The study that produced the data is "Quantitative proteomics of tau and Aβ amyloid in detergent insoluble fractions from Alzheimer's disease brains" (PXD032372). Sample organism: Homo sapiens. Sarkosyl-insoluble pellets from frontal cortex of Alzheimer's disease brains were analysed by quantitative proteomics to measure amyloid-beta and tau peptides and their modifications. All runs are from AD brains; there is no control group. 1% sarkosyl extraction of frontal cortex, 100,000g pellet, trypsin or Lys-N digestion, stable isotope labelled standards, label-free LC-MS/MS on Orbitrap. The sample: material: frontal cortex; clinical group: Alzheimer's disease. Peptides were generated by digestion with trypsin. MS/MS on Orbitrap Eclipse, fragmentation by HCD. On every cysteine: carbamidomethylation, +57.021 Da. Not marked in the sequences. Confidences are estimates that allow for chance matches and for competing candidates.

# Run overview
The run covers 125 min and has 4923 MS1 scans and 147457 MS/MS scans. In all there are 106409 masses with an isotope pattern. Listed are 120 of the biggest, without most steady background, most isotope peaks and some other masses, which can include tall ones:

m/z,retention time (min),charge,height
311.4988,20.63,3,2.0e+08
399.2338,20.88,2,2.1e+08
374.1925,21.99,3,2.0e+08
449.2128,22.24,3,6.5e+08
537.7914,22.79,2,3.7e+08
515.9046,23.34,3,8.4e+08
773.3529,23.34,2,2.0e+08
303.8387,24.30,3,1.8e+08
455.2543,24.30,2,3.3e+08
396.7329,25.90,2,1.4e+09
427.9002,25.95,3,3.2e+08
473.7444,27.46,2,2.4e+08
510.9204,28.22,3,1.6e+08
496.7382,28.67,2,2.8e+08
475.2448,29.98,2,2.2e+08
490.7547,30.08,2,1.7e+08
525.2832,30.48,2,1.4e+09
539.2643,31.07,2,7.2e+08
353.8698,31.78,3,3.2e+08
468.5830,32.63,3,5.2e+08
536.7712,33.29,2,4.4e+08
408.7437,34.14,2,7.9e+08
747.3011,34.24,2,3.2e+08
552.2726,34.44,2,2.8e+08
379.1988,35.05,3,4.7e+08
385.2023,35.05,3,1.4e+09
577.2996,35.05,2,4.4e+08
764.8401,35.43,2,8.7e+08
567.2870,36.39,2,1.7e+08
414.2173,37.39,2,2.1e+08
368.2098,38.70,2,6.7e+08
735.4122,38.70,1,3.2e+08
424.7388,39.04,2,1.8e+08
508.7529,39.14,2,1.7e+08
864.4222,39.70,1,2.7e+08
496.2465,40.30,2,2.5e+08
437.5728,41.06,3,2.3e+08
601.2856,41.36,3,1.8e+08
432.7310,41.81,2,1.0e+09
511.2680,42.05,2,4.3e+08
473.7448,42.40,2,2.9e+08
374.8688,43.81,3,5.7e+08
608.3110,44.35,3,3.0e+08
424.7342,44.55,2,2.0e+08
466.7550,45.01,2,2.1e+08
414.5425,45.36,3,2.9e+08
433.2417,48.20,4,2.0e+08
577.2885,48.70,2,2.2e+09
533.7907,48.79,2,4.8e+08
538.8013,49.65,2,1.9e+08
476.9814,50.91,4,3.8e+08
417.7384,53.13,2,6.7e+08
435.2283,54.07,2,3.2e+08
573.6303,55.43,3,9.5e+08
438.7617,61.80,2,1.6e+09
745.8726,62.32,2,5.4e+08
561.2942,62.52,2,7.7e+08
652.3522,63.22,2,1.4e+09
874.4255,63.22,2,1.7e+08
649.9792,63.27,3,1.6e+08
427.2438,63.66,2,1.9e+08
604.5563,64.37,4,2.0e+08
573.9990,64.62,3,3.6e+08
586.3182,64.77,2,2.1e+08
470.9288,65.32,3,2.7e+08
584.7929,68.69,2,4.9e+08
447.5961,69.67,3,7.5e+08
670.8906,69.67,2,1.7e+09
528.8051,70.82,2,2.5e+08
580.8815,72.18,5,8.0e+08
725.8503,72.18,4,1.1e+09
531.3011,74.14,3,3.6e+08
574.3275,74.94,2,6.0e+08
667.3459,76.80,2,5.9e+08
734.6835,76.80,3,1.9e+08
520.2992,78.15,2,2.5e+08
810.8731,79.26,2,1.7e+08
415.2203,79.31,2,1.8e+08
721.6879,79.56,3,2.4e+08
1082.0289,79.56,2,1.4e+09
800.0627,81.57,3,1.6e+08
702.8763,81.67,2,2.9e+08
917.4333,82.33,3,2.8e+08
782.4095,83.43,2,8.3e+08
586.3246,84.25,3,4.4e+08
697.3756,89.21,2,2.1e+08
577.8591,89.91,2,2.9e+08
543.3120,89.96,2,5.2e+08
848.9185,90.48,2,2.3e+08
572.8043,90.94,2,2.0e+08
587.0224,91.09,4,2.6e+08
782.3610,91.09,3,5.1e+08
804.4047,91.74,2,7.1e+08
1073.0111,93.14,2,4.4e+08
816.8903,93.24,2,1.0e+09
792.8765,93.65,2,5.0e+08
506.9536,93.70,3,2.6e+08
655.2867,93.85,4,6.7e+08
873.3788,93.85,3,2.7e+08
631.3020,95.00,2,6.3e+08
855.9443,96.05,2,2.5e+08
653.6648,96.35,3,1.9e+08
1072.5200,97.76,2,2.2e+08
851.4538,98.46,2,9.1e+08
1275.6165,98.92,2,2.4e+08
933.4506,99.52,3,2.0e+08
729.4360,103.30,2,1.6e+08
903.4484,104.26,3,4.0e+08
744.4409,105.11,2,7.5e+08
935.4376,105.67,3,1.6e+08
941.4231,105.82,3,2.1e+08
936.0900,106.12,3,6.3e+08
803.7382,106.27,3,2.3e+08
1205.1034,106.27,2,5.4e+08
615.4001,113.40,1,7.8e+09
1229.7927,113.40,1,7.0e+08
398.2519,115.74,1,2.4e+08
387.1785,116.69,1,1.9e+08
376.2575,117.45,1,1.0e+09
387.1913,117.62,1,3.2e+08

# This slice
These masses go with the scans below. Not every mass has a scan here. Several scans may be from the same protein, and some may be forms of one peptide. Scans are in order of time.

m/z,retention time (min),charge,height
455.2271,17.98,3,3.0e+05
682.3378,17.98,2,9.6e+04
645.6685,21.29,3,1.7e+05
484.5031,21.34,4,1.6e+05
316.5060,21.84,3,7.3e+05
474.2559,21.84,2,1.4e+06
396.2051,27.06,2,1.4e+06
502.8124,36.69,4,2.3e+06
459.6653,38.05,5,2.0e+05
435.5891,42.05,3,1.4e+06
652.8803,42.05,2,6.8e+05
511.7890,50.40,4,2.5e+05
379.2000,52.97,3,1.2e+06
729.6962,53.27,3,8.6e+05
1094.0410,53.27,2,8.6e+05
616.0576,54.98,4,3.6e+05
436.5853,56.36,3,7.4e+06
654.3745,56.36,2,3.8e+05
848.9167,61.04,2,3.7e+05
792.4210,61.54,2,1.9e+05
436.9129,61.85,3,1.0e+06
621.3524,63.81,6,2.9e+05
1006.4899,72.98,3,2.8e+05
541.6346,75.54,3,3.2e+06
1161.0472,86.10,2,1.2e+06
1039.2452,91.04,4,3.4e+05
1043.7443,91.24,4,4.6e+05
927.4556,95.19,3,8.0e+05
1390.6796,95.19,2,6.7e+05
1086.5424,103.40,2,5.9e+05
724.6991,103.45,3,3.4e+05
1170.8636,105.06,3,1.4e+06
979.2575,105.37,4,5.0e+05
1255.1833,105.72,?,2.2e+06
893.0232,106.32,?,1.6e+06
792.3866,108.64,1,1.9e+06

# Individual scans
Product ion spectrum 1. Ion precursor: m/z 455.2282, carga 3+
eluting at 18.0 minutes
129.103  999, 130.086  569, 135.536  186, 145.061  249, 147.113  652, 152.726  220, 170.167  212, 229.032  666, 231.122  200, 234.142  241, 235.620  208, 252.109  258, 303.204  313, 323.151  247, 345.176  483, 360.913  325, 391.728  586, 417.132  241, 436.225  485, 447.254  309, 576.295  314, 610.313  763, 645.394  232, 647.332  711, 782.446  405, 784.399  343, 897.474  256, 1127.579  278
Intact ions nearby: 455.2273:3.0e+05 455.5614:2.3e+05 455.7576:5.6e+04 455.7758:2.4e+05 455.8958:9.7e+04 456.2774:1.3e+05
Putative peptide: GSGGHALHAGSEGVK
Chance of being right: 99%
Fragment assignments: 129.103 [y1-H2O], 610.313 [y13++], 647.332 [y7], 147.113 [y1], 130.086 [y1-NH3], 436.225 [y14+++], 784.399 [y8], 576.295 [y6], 303.204 [y3], 252.109 [internal-GGH], 897.474 [y9], 145.061 [b2]

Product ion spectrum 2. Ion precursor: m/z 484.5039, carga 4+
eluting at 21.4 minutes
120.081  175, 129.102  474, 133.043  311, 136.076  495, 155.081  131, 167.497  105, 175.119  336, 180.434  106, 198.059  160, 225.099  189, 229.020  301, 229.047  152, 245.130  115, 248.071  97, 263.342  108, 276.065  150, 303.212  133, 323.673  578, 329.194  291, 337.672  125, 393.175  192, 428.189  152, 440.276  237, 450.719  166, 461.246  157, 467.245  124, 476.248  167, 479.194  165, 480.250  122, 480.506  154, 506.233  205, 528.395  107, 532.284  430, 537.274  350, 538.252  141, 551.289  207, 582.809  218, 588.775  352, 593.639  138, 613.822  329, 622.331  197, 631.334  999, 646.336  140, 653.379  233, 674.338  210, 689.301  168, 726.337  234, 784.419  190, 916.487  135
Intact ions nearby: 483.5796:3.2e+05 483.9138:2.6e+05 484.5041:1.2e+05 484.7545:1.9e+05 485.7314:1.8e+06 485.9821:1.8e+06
Putative peptide: RPPEGHPTPRPASPEPGR
Chance of being right: 90%
Fragment assignments: 631.334 [y12++], 532.284 [y10++], 537.274 [b5], 175.119 [y1], 329.194 [y3], 582.809 [y11++], 674.338 [b6], 622.331 [y12-H2O++], 476.248 [b9-H2O++], 538.252 [y5-NH3], 646.336 [a6], 593.639 [y17+++], 337.672 [b6++], 480.250 [b4]

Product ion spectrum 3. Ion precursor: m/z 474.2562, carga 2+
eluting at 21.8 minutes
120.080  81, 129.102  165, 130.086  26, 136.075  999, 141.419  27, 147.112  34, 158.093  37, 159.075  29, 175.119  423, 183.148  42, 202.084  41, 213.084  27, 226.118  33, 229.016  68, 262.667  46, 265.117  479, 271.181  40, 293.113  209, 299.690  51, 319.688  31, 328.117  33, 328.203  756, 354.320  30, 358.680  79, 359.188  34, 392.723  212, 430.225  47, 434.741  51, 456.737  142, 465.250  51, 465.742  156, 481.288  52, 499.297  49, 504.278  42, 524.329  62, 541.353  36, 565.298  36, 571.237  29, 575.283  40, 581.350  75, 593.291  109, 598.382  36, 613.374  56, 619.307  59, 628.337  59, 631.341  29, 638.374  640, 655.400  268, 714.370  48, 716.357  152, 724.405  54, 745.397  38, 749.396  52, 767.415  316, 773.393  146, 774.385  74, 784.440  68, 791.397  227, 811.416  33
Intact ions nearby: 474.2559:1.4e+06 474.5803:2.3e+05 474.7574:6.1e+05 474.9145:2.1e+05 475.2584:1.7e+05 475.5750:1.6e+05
Putative peptide: YEGGPLRR
Chance of being right: 99%
Fragment assignments: 136.075 [imm(Y)], 328.203 [y6++], 638.374 [y6-NH3], 265.117 [a2], 175.119 [y1], 767.415 [y7-NH3], 655.400 [y6], 392.723 [y7++], 293.113 [b2], 465.742 [parent-NH3++], 773.393 [b7], 581.350 [y5-NH3], 784.440 [y7], 524.329 [y4-NH3], 465.250 [parent-H2O++], 299.690 [y5++], 262.667 [y4-NH3++], 271.181 [y4++], 745.397 [a7], 158.093 [y1-NH3], 598.382 [y5], 541.353 [y4], 319.688 [y6-NH3++]

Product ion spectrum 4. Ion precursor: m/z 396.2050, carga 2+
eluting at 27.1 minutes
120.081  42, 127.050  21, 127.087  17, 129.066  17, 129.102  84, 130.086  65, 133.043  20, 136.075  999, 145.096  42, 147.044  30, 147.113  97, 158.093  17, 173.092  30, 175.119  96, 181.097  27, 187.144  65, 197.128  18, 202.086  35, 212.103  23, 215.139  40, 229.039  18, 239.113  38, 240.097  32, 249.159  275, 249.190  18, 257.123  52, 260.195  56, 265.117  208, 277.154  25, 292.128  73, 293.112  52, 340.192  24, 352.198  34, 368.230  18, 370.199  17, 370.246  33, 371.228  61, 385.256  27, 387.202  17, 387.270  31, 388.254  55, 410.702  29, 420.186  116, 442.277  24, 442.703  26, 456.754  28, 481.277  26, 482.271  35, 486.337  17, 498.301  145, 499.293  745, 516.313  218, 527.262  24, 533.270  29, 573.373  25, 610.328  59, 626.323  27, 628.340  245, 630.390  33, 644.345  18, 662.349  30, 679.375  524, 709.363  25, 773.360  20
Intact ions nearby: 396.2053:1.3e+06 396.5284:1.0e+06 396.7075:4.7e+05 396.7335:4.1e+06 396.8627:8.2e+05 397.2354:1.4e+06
Against scan 3, this peptide measures about 156.10 Da lighter. Recurring here: that scan's b2 and y1. Moved by the same mass: scan 3's y4 to 385.256 (y3 here), y5 to 442.277 (y4 here), y6 to 499.293 (y5 here), y7 to 628.340 (y6 here).
Putative peptide: YEGGPLR
Chance of being right: 99%
Fragment assignments: 136.075 [imm(Y)], 499.293 [y5], 628.340 [y6], 265.117 [a2], 175.119 [y1], 610.328 [y6-H2O], 293.112 [b2], 482.271 [y5-NH3], 385.256 [y3], 442.277 [y4], 212.103 [internal-GGP], 368.230 [y3-NH3], 387.202 [parent-H2O++], 158.093 [y1-NH3]
Further peaks fit a co-eluting peptide: LYGAQIK, 2+, precursor 396.73. Ions: 147.113 [y1], 260.195 [y2], 277.154 [b2], 388.254 [y3], 516.313 [y5], 533.270 [b5], 679.375 [y6]

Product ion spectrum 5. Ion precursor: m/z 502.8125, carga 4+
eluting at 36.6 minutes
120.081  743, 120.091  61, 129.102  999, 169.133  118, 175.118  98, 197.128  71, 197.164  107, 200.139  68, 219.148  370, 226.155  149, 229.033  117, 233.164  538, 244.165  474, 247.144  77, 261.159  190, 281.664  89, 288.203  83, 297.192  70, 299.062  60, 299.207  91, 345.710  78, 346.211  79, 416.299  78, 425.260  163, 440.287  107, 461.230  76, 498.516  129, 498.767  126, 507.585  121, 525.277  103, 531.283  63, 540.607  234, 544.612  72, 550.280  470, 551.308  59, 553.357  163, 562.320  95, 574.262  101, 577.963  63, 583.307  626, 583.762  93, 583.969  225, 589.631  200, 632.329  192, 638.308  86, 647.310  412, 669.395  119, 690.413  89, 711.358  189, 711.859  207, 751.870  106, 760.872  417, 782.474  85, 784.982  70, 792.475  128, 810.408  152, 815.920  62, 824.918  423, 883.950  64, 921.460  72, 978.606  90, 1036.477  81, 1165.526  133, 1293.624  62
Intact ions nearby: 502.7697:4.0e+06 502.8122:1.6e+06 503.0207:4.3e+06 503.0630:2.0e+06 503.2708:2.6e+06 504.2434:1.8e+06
Putative peptide: KPAKPPVSPKPVLTQPVPK
Chance of being right: 90%
Fragment assignments: 129.102 [y1-H2O], 244.165 [y2], 226.155 [b2], 792.475 [y15++], 669.395 [y6], 440.287 [y4], 978.606 [y9], 782.474 [y7], 784.982 [b15++], 297.192 [b3], 551.308 [y5-NH3]

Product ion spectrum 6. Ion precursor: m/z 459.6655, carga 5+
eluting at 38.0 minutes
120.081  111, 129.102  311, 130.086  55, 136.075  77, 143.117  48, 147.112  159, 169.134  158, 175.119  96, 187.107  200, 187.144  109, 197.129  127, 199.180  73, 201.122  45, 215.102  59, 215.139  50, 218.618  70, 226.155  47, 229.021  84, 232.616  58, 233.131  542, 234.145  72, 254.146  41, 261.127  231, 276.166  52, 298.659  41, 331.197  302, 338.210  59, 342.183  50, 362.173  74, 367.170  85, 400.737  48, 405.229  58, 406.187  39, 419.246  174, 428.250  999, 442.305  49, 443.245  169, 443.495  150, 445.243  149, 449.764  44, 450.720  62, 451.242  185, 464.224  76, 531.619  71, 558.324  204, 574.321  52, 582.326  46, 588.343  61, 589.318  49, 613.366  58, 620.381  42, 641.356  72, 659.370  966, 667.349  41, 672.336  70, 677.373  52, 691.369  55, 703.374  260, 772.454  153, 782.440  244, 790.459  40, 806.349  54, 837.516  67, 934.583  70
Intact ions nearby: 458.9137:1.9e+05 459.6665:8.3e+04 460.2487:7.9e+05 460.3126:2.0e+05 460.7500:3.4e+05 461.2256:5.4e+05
Putative peptide: AHGTPPPVSPKPPPPPTAPKPVK
Chance of being right: 90%
Fragment assignments: 129.102 [y1-H2O], 147.112 [y1], 367.170 [b4], 464.224 [b5], 837.516 [y8], 613.366 [y12++], 232.616 [b5++], 130.086 [y1-NH3]
Further peaks fit a co-eluting peptide: M(+15.99)LTINPSK, 2+, precursor 460.25. Ions: 234.145 [y2], 261.127 [b2], 331.197 [y3], 362.173 [b3], 558.324 [y5], 659.370 [y6], 772.454 [y7]

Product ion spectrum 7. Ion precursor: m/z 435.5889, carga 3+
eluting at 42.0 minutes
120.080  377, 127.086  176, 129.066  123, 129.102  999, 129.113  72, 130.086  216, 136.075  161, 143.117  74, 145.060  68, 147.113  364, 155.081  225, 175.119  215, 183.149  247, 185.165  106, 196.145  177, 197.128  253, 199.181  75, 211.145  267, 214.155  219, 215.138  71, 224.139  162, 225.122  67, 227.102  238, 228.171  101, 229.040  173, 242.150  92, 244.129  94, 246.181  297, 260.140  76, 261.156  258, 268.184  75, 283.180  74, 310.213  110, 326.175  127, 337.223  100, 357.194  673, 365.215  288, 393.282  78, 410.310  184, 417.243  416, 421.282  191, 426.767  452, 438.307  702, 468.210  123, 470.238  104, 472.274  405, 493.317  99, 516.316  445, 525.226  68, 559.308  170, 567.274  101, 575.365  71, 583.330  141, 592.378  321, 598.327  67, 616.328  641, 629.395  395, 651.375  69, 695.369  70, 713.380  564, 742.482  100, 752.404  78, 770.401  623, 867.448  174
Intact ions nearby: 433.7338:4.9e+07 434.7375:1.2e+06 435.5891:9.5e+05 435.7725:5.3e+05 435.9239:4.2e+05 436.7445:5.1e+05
Putative peptide: KVPLPGPGSPEVK
Chance of being right: 99%
Fragment assignments: 129.102 [y1-H2O], 438.307 [b4], 357.194 [y7++], 616.328 [y6], 770.401 [y8], 713.380 [y7], 417.243 [b9++], 472.274 [y4], 147.113 [y1], 592.378 [b6], 246.181 [y2], 365.215 [b8-NH3++], 211.145 [b2-NH3], 197.128 [internal-VP], 227.102 [internal-PE], 155.081 [internal-PG], 130.086 [y1-NH3], 421.282 [b4-NH3], 410.310 [a4], 127.086 [internal-PG-CO], 867.448 [y9], 559.308 [y5], 468.210 [internal-PGSPE], 310.213 [internal-VPL], 567.274 [internal-PGSPEV], 228.171 [b2], 268.184 [b5++], 695.369 [y7-H2O], 145.060 [internal-GS], 598.327 [y6-H2O]

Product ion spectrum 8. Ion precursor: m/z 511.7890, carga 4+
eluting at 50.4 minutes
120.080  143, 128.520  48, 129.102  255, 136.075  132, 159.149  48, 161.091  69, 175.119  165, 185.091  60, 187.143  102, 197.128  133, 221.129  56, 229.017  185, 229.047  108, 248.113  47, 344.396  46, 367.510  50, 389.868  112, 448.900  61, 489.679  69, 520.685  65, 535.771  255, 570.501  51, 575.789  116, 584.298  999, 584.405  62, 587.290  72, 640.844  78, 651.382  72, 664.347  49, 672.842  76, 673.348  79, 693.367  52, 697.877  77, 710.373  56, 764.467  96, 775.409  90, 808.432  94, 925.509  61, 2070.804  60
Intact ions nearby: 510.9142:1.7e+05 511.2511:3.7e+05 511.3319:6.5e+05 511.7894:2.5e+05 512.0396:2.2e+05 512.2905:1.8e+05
Putative peptide: VKPTPQLLPPTERPMSPR
Chance of being right: 90%
Fragment assignments: 584.298 [y10++], 535.771 [y9++], 175.119 [y1], 575.789 [y10-NH3++], 389.868 [y10+++], 764.467 [b7], 640.844 [y11++], 651.382 [b6], 587.290 [y5], 185.091 [internal-SP]

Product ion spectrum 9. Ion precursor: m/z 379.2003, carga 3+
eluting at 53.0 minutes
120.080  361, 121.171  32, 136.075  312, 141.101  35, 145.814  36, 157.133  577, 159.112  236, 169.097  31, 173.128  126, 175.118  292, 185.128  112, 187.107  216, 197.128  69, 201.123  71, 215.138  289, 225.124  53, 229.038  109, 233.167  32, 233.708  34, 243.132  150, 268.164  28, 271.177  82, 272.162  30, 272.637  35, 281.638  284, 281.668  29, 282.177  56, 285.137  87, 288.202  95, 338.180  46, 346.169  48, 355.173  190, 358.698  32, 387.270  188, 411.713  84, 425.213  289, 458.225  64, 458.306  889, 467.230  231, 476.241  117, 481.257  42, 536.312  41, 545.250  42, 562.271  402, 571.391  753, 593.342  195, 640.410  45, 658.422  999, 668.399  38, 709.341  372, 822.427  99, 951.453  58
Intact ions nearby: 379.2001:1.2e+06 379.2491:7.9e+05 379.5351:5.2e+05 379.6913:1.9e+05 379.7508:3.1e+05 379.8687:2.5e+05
Putative peptide: AIELFHSYR
Chance of being right: 99%
Fragment assignments: 157.133 [a2], 562.271 [y4], 709.341 [y5], 120.080 [imm(F)], 136.075 [imm(Y)], 175.118 [y1], 215.138 [internal-IE-CO], 425.213 [y3], 281.638 [y4++], 467.230 [y7-H2O++], 355.173 [y5++], 243.132 [internal-IE], 476.241 [y7++], 185.128 [b2], 822.427 [y6], 411.713 [y6++], 951.453 [y7], 225.124 [internal-IE-H2O], 346.169 [y5-H2O++], 338.180 [y2], 545.250 [y4-NH3], 272.637 [y4-H2O++]
Further peaks fit a co-eluting peptide: VSIAVLR, 2+, precursor 379.25. Ions: 187.107 [b2], 288.202 [y2], 387.270 [y3], 458.306 [y4], 571.391 [y5], 658.422 [y6]

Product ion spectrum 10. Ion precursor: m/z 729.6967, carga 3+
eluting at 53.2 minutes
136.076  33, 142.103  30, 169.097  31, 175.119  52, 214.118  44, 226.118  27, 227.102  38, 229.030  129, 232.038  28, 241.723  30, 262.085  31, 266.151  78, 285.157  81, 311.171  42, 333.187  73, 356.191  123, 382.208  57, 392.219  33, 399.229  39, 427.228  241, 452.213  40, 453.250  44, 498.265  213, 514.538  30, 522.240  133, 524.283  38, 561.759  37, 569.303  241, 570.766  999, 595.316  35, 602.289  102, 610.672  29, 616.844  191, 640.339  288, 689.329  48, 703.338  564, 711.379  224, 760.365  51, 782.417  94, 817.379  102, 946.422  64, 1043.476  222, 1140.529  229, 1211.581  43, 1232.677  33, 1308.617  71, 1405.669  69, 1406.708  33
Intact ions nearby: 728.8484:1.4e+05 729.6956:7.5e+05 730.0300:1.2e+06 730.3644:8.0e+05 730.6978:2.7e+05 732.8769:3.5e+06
Putative peptide: AAAAAAAAAAAPPAPPEGASPGDSAR
Chance of being right: 99%
Fragment assignments: 570.766 [y12++], 703.338 [y15++], 640.339 [b9], 427.228 [b6], 569.303 [b8], 1140.529 [y12], 711.379 [b10], 1043.476 [y11], 498.265 [b7], 522.240 [y11++], 356.191 [b5], 602.289 [y6], 817.379 [y9], 782.417 [b11], 285.157 [b4], 266.151 [internal-APP], 333.187 [y3], 1308.617 [y14], 1405.669 [y15], 946.422 [y10], 175.119 [y1], 760.365 [y8], 689.329 [y7], 214.118 [b3], 311.171 [internal-AAAP], 452.213 [internal-PPEGA], 227.102 [internal-PE], 561.759 [y12-H2O++], 169.097 [internal-AP]

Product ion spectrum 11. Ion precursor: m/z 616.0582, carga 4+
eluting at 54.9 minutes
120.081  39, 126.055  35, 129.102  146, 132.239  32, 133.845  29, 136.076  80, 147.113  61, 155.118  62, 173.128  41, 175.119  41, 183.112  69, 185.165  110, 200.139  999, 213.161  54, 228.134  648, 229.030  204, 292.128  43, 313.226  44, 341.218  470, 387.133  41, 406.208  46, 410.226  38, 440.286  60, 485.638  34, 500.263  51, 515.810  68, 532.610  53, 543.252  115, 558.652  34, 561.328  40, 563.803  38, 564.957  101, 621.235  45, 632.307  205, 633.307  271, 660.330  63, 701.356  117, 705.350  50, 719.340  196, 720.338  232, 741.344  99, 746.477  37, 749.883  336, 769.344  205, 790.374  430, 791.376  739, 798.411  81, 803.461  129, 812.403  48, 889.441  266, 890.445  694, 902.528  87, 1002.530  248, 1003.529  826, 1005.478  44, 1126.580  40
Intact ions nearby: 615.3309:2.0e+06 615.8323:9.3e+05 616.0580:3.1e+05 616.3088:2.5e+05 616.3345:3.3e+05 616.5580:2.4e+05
Putative peptide: EREAGPEPPPPLSVYHN(+0.98)GTGTVR
Chance of being right: 70%
Next best: another sequence or form [30%]
Fragment assignments: 749.883 [y14++], 769.344 [b7], 701.356 [y13++], 543.252 [b5], 564.957 [y16+++], 798.411 [y15++], 136.076 [imm(Y)], 532.610 [y15+++], 500.263 [y14+++], 705.350 [y7], 1005.478 [y9], 175.119 [y1]

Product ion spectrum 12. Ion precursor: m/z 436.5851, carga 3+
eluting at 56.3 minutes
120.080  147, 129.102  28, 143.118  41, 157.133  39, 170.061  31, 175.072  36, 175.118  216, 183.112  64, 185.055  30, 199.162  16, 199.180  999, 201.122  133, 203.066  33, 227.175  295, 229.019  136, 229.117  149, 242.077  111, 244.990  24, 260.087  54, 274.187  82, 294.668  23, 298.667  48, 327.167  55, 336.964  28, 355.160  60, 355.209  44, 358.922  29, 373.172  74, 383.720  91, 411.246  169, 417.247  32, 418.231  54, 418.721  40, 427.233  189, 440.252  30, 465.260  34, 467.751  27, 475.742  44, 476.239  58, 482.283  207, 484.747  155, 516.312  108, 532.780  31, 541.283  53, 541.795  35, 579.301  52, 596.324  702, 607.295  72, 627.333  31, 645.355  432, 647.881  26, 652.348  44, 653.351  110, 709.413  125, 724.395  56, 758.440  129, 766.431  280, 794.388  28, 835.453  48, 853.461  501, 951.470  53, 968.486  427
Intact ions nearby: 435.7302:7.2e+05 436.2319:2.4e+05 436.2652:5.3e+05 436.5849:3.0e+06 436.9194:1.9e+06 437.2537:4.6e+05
Putative peptide: LLLDSGINAHVR
Chance of being right: 99%
Fragment assignments: 199.180 [a2], 596.324 [y5], 853.461 [y8], 968.486 [y9], 227.175 [b2], 766.431 [y7], 175.118 [y1], 482.283 [y4], 427.233 [y8++], 411.246 [y3], 484.747 [y9++], 229.117 [internal-LD], 201.122 [internal-LD-CO], 709.413 [y6], 242.077 [internal-DSG-H2O], 383.720 [y7++], 274.187 [y2], 373.172 [internal-LDSG], 476.239 [y9-NH3++], 260.087 [internal-DSG], 418.231 [y8-H2O++], 541.283 [y10++], 951.470 [y9-NH3], 579.301 [y5-NH3], 835.453 [y8-H2O], 298.667 [y5++], 475.742 [y9-H2O++], 355.209 [y6++], 418.721 [y8-NH3++], 175.072 [internal-DS-CO], 465.260 [y4-NH3], 203.066 [internal-DS], 532.780 [y10-NH3++], 185.055 [internal-DS-H2O]

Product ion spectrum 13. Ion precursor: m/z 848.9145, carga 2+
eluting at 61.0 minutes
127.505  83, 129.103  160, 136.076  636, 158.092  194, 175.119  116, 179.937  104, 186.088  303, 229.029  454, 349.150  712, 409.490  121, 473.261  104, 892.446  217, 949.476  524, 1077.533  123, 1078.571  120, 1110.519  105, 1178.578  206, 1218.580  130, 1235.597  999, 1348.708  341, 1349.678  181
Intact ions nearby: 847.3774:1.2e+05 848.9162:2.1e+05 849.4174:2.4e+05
Putative peptide: NAYIGTQGPLENTYR
Chance of being right: 99%
Fragment assignments: 1235.597 [y11], 349.150 [b3], 136.076 [imm(Y)], 949.476 [y8], 186.088 [b2], 892.446 [y7], 1178.578 [y10], 158.092 [a2], 1218.580 [y11-NH3], 1077.533 [y9], 175.119 [y1]

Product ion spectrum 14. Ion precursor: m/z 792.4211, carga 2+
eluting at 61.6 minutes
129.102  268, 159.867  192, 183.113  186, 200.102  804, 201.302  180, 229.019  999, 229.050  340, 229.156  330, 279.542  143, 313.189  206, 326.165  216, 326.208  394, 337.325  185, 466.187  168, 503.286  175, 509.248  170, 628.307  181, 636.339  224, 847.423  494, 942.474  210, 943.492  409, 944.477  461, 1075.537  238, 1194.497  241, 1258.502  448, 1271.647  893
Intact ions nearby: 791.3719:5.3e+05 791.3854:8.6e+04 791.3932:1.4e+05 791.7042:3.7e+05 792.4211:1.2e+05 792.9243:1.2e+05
Putative peptide: AQIPVEVSEGAAVGTR
Chance of being right: 90%
Fragment assignments: 1271.647 [y13], 200.102 [b2], 847.423 [y9], 1075.537 [y11], 636.339 [y13++], 313.189 [b3], 503.286 [y5]

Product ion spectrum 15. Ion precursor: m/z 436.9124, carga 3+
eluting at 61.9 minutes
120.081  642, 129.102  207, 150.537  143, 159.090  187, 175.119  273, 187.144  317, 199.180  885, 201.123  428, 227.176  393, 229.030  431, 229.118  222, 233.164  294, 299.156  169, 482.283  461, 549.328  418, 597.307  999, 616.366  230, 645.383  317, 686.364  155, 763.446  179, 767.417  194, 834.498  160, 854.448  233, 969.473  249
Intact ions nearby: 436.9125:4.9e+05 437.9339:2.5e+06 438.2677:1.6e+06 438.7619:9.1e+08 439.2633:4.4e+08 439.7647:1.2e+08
Against scan 12, this peptide measures about 0.98 Da heavier. Shared peaks include that scan's b2, y1 and y4. Shifted by that mass, divided by the ion's charge: scan 12's y5 to 597.307, y5++ to 299.156, y7 to 767.417, y8 to 854.448, y9 to 969.473.
Putative peptide: LLLDSGIN(+0.98)AHVR
Chance of being right: 99%
Fragment assignments: 597.307 [y5], 199.180 [a2], 482.283 [y4], 201.123 [internal-LD-CO], 227.176 [b2], 175.119 [y1], 969.473 [y9], 854.448 [y8], 229.118 [internal-LD], 767.417 [y7], 299.156 [y5++]

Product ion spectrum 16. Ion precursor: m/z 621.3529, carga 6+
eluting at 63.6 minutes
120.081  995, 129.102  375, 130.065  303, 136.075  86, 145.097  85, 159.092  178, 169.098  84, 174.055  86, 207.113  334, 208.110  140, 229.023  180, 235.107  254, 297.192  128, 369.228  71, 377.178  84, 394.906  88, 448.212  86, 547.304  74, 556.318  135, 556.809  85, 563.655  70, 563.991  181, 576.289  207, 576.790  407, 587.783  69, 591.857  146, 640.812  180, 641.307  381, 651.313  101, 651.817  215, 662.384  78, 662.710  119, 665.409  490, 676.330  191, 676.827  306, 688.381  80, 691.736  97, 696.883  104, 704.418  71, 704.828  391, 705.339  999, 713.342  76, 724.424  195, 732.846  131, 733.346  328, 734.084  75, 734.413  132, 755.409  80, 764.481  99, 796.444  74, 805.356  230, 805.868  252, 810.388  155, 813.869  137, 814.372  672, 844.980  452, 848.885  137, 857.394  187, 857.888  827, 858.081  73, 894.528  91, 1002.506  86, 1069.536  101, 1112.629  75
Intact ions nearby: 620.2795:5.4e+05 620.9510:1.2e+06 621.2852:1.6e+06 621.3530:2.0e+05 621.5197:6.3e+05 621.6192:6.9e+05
Putative peptide: QPPAALAKPPGTPPSLGASPAKPPSPGAPALHVPAKPPR
Chance of being right: 60%
Next best: another sequence or form [40%]
Fragment assignments: 665.409 [y6], 844.980 [y17++], 591.857 [y11++], 208.110 [b2-H2O], 556.318 [b12-H2O++], 734.413 [y23+++ iso1], 696.883 [b15-H2O++], 764.481 [y7], 394.906 [y11+++], 448.212 [b5-NH3], 556.809 [b12-NH3++], 377.178 [b4-NH3], 662.384 [b14++], 734.084 [y23+++], 1112.629 [b12-NH3], 796.444 [y16++], 704.418 [y14++], 369.228 [y3], 563.655 [y17+++]

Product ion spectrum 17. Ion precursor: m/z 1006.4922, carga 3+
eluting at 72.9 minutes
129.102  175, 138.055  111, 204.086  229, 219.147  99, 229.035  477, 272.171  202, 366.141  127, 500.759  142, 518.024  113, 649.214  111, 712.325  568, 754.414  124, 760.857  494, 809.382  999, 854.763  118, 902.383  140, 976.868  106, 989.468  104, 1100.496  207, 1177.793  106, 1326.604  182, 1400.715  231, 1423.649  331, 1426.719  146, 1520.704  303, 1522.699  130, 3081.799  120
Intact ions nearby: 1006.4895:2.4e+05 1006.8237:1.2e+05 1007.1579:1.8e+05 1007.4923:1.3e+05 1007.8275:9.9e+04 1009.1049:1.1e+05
Putative peptide: KAPQSLEVM(+15.99)AIESPPPPEPTPADCQSPK
Chance of being right: 90%
Fragment assignments: 809.382 [y15++], 712.325 [y13++], 760.857 [y14++], 1423.649 [y13], 1520.704 [y14], 1400.715 [b13], 1100.496 [y10], 1326.604 [y12], 129.102 [y1-H2O], 500.759 [b9++], 754.414 [b7]

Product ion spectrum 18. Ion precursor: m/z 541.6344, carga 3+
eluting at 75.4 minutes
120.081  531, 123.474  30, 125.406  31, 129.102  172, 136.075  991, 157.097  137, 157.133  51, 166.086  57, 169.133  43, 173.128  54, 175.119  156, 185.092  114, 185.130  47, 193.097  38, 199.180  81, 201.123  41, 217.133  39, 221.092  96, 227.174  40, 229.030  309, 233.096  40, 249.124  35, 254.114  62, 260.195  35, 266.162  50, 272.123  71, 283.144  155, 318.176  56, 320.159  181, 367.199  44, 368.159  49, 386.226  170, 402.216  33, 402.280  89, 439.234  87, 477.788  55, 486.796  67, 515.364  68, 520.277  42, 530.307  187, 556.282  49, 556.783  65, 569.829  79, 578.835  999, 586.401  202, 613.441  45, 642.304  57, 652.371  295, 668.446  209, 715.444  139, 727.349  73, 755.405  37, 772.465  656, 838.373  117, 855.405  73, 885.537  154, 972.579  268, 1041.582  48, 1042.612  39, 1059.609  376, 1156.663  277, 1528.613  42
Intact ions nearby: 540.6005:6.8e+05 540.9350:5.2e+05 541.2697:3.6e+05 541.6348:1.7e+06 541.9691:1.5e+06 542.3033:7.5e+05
Putative peptide: VGYFPSSLGEAIVKR
Chance of being right: 99%
Fragment assignments: 578.835 [y11++], 136.075 [imm(Y)], 772.465 [y7], 120.081 [imm(F)], 1059.609 [y10], 652.371 [y12++], 1156.663 [y11], 972.579 [y9], 586.401 [y5], 530.307 [y10++], 320.159 [b3], 129.102 [a2], 175.119 [y1], 715.444 [y6], 157.097 [b2], 185.092 [internal-PS], 221.092 [internal-GY], 402.280 [y3], 569.829 [y11-H2O++], 272.123 [internal-PSS], 515.364 [y4], 486.796 [y9++], 254.114 [internal-PSS-H2O], 477.788 [y9-H2O++], 173.128 [internal-SL-CO], 368.159 [internal-GYF], 201.123 [internal-SL], 193.097 [internal-GY-CO]

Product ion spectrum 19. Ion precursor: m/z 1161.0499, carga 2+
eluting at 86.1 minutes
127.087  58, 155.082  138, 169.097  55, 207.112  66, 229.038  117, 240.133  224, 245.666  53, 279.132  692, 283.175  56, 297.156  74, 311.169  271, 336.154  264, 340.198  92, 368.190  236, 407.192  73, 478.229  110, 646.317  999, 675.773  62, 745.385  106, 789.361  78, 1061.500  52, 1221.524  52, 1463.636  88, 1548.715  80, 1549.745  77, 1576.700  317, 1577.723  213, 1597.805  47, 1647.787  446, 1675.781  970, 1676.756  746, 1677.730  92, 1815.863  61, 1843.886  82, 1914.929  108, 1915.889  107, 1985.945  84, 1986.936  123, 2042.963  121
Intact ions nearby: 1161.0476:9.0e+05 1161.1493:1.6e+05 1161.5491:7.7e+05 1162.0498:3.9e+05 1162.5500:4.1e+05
Putative peptide: YAASDSEPERDELLVPAAAGPY
Chance of being right: 90%
Fragment assignments: 646.317 [y7], 1675.781 [b15], 279.132 [y2], 1647.787 [a15], 1576.700 [b14], 311.169 [internal-PAAA], 336.154 [y3], 368.190 [internal-PAAAG], 240.133 [internal-PAA], 155.082 [internal-GP], 1986.936 [b19 iso1], 2042.963 [b20], 478.229 [y5], 1914.929 [b18], 745.385 [y8], 1463.636 [b13], 1985.945 [b19], 1843.886 [b17], 1548.715 [a14], 297.156 [internal-AAGP], 407.192 [y4], 207.112 [a2], 675.773 [b12++], 1815.863 [a17], 127.087 [internal-GP-CO], 169.097 [internal-PA], 1061.500 [b21-H2O++], 1597.805 [y15]

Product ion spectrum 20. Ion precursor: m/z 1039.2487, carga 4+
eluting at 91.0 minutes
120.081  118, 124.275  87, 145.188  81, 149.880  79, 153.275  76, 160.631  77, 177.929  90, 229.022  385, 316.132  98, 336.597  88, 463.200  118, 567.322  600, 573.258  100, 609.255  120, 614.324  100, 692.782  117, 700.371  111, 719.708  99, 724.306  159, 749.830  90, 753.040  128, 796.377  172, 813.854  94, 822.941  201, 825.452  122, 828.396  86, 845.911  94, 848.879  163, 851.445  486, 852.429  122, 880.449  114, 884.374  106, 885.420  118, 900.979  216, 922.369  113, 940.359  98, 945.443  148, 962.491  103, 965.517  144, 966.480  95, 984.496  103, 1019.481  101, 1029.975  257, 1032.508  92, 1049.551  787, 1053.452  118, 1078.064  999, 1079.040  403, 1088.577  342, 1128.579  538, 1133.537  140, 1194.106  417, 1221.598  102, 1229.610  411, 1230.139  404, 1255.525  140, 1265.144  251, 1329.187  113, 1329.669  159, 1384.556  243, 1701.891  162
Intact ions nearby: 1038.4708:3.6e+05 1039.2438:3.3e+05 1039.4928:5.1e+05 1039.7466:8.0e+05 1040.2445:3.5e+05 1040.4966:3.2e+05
Putative peptide: MTTFQDSELSDELQAAMTGPAEVGPTTEKPSSHLPPTPR
Chance of being right: 90%
Fragment assignments: 1078.064 [y21++], 1049.551 [y20++], 567.322 [y5], 1128.579 [y22++], 851.445 [y16++], 1194.106 [y23++], 1229.610 [y24++], 1088.577 [y10], 1265.144 [y25++], 1384.556 [b12], 900.979 [y17++], 822.941 [y15++], 1701.891 [y16], 724.306 [b6], 965.517 [y18++], 1255.525 [b11], 120.081 [imm(F)], 463.200 [b4-H2O], 1053.452 [b9], 922.369 [b8-H2O], 1329.187 [y26++], 316.132 [b3-H2O], 940.359 [b8]

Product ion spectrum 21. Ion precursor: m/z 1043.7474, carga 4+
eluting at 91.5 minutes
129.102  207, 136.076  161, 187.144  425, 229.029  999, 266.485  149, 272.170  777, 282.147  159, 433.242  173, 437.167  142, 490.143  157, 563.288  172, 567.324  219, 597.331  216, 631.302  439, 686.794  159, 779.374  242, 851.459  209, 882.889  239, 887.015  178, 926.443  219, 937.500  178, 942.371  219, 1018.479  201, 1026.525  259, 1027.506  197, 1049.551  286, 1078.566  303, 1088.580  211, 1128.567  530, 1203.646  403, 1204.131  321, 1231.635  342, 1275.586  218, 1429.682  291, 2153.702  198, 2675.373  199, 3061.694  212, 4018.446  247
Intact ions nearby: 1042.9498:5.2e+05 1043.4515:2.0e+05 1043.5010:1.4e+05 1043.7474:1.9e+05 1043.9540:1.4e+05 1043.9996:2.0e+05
Putative peptide: M(+15.99)TTFQDSELSDELQAAMTGPAEVGPTTEKPSSHLPPTPR at M+2
Chance of being right: 30%
Next best: MTTFQDSELSDELQAAM(+15.99)TGPAEVGPTTEKPSSHLPPTPR at M+2 [25%]; another sequence or form [45%]
Fragment assignments for the first candidate: 272.170 [y2], 1128.567 [y22++], 1049.551 [y20++], 567.324 [y5], 1088.580 [y10], 851.459 [y16++]

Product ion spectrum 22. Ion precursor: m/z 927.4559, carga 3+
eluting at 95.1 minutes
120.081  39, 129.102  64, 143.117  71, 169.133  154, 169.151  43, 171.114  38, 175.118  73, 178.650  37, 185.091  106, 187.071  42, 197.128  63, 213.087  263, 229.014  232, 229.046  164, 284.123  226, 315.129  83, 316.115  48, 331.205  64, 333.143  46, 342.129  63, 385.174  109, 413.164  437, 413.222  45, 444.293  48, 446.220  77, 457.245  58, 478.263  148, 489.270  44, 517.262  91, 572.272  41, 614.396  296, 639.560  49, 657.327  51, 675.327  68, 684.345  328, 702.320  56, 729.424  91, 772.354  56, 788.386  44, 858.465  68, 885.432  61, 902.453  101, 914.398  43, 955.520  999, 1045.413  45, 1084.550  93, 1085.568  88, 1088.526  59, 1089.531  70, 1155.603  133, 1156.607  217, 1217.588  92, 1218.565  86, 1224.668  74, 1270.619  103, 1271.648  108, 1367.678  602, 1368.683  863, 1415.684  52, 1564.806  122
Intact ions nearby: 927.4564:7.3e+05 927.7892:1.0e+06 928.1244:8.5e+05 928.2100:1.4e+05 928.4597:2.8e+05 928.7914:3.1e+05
Putative peptide: SSSALASANLADEPVPDAEPEDGLLGVR
Chance of being right: 99%
Fragment assignments: 955.520 [y9], 1368.683 [y13 iso1], 1367.678 [y13], 413.164 [internal-ADEP], 684.345 [y13++], 614.396 [y6], 213.087 [internal-PD], 284.123 [internal-PDA], 169.133 [internal-PV-CO], 478.263 [y9++], 1155.603 [y11], 185.091 [internal-PD-CO], 1270.619 [y12], 902.453 [b10], 1084.550 [y10], 729.424 [y7], 517.262 [b6], 315.129 [b4-H2O], 446.220 [b5], 175.118 [y1], 143.117 [internal-GL-CO], 1089.531 [b12 iso1], 675.327 [b8], 858.465 [y8], 331.205 [y3], 197.128 [internal-PV], 342.129 [internal-DEP], 885.432 [b10-NH3], 1088.526 [b12], 772.354 [b9-NH3], 657.327 [b8-H2O], 444.293 [y4], 316.115 [internal-ADE], 333.143 [b4], 187.071 [internal-AD], 171.114 [internal-GL]

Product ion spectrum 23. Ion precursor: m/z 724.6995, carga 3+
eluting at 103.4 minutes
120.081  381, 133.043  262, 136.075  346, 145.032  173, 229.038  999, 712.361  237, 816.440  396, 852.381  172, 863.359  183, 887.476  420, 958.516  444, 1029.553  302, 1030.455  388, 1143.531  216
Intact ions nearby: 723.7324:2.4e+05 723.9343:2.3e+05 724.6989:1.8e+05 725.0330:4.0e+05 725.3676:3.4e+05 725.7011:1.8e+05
Putative peptide: (-17.03)-QKLEETSACLAAALQAVEEK
Chance of being right: 90%
Fragment assignments: 958.516 [y9], 887.476 [y8], 816.440 [y7], 1030.455 [b9], 1029.553 [y10], 133.043 [imm(C(cam))], 712.361 [b6], 1143.531 [b10]

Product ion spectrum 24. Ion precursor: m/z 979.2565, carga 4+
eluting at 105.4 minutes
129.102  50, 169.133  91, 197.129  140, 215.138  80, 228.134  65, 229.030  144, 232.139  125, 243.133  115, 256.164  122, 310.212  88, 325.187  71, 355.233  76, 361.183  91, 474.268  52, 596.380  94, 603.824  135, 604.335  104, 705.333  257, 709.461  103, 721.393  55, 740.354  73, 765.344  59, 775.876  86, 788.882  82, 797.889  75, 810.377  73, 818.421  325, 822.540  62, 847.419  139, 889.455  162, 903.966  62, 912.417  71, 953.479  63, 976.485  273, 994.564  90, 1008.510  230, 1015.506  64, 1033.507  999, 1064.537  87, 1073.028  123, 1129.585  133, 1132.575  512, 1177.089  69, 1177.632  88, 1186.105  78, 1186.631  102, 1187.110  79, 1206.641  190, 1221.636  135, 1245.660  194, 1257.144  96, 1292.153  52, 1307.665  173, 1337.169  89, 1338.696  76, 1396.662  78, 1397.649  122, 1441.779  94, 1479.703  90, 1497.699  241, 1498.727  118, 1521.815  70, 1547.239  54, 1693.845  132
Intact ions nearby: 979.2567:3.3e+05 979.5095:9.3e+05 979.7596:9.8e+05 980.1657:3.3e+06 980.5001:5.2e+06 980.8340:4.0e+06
Putative peptide: VGVVQLLLSSNMCAALLEPRPGDATDPN(+0.98)GTSPLHLAAK
Chance of being right: 85%
Next best: another sequence or form [15%]
Fragment assignments: 1008.510 [y20++], 1206.641 [y12], 603.824 [y12++], 1221.636 [y24++], 1129.585 [y22++], 1073.028 [y21++], 256.164 [b3], 709.461 [b7], 1257.144 [y25++], 596.380 [b6], 994.564 [y10], 1337.169 [y26++], 1186.105 [y23++], 355.233 [b4], 1177.089 [y23-H2O++], 822.540 [b8], 129.102 [a2]

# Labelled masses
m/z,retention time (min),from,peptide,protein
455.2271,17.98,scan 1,GSGGHALHAGSEGVK,CASKIN1
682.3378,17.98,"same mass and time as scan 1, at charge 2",GSGGHALHAGSEGVK,CASKIN1
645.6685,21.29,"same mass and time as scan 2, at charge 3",RPPEGHPTPRPASPEPGR,CASKIN1
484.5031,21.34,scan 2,RPPEGHPTPRPASPEPGR,CASKIN1
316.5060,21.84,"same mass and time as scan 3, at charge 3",YEGGPLRR,CASKIN1
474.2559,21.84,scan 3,YEGGPLRR,CASKIN1
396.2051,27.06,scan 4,YEGGPLR,CASKIN1
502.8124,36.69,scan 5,KPAKPPVSPKPVLTQPVPK,CASKIN1
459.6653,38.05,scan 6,AHGTPPPVSPKPPPPPTAPKPVK,CASKIN1
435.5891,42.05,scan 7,KVPLPGPGSPEVK,CASKIN1
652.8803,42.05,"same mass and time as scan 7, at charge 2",KVPLPGPGSPEVK,CASKIN1
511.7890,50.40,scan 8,VKPTPQLLPPTERPMSPR,CASKIN1
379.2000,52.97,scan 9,AIELFHSYR,PTPN9
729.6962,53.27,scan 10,AAAAAAAAAAAPPAPPEGASPGDSAR,CASKIN1
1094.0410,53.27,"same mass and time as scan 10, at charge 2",AAAAAAAAAAAPPAPPEGASPGDSAR,CASKIN1
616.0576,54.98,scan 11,EREAGPEPPPPLSVYHN(+0.98)GTGTVR (uncertain),"CASKIN1, if the peptide is right"
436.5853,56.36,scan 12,LLLDSGINAHVR,CASKIN1
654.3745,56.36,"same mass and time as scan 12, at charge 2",LLLDSGINAHVR,CASKIN1
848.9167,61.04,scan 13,NAYIGTQGPLENTYR,PTPN9
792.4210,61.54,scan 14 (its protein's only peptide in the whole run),AQIPVEVSEGAAVGTR,PCDH8 (rests on one peptide)
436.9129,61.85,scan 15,LLLDSGIN(+0.98)AHVR,CASKIN1
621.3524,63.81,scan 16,QPPAALAKPPGTPPSLGASPAKPPSPGAPALHVPAKPPR (uncertain),"CASKIN1, if the peptide is right"
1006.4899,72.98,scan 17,KAPQSLEVM(+15.99)AIESPPPPEPTPADCQSPK,CASKIN1
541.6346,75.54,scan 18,VGYFPSSLGEAIVKR,CASKIN1
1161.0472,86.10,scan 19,YAASDSEPERDELLVPAAAGPY,CASKIN1
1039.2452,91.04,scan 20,MTTFQDSELSDELQAAMTGPAEVGPTTEKPSSHLPPTPR,CASKIN1
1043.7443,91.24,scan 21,M(+15.99)TTFQDSELSDELQAAMTGPAEVGPTTEKPSSHLPPTPR at M+2 (only a guess),"CASKIN1, if the peptide is right"
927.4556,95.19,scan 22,SSSALASANLADEPVPDAEPEDGLLGVR,CASKIN1
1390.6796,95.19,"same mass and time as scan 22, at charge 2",SSSALASANLADEPVPDAEPEDGLLGVR,CASKIN1
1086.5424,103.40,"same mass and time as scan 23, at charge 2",(-17.03)-QKLEETSACLAAALQAVEEK,CASKIN1
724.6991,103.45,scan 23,(-17.03)-QKLEETSACLAAALQAVEEK,CASKIN1
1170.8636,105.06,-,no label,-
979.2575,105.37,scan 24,VGVVQLLLSSNMCAALLEPRPGDATDPN(+0.98)GTSPLHLAAK,CASKIN1
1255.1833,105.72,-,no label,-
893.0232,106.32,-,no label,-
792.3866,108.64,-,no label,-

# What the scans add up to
- Scans 1, 2, 3, 4, 5, 6, 7, 8, 10, 12, 15, 17, 18, 19, 20, 22, 23 and 24: 17 peptides of Caskin-1 (CASKIN1, Q8WXD9). These scans cover residues 161-198, 239-250, 334-348, 399-413, 613-687, 804-821, 886-907, 953-980, 1022-1039, 1220-1238, 1249-1261, 1263-1285 and 1345-1390 of its 1431 residues. Scans 11, 16 and 21 may belong here too.
- Scans 9 and 13: 2 peptides of Tyrosine-protein phosphatase non-receptor type 9 (PTPN9, P43378). These scans cover residues 61-69 and 370-384 of its 593 residues.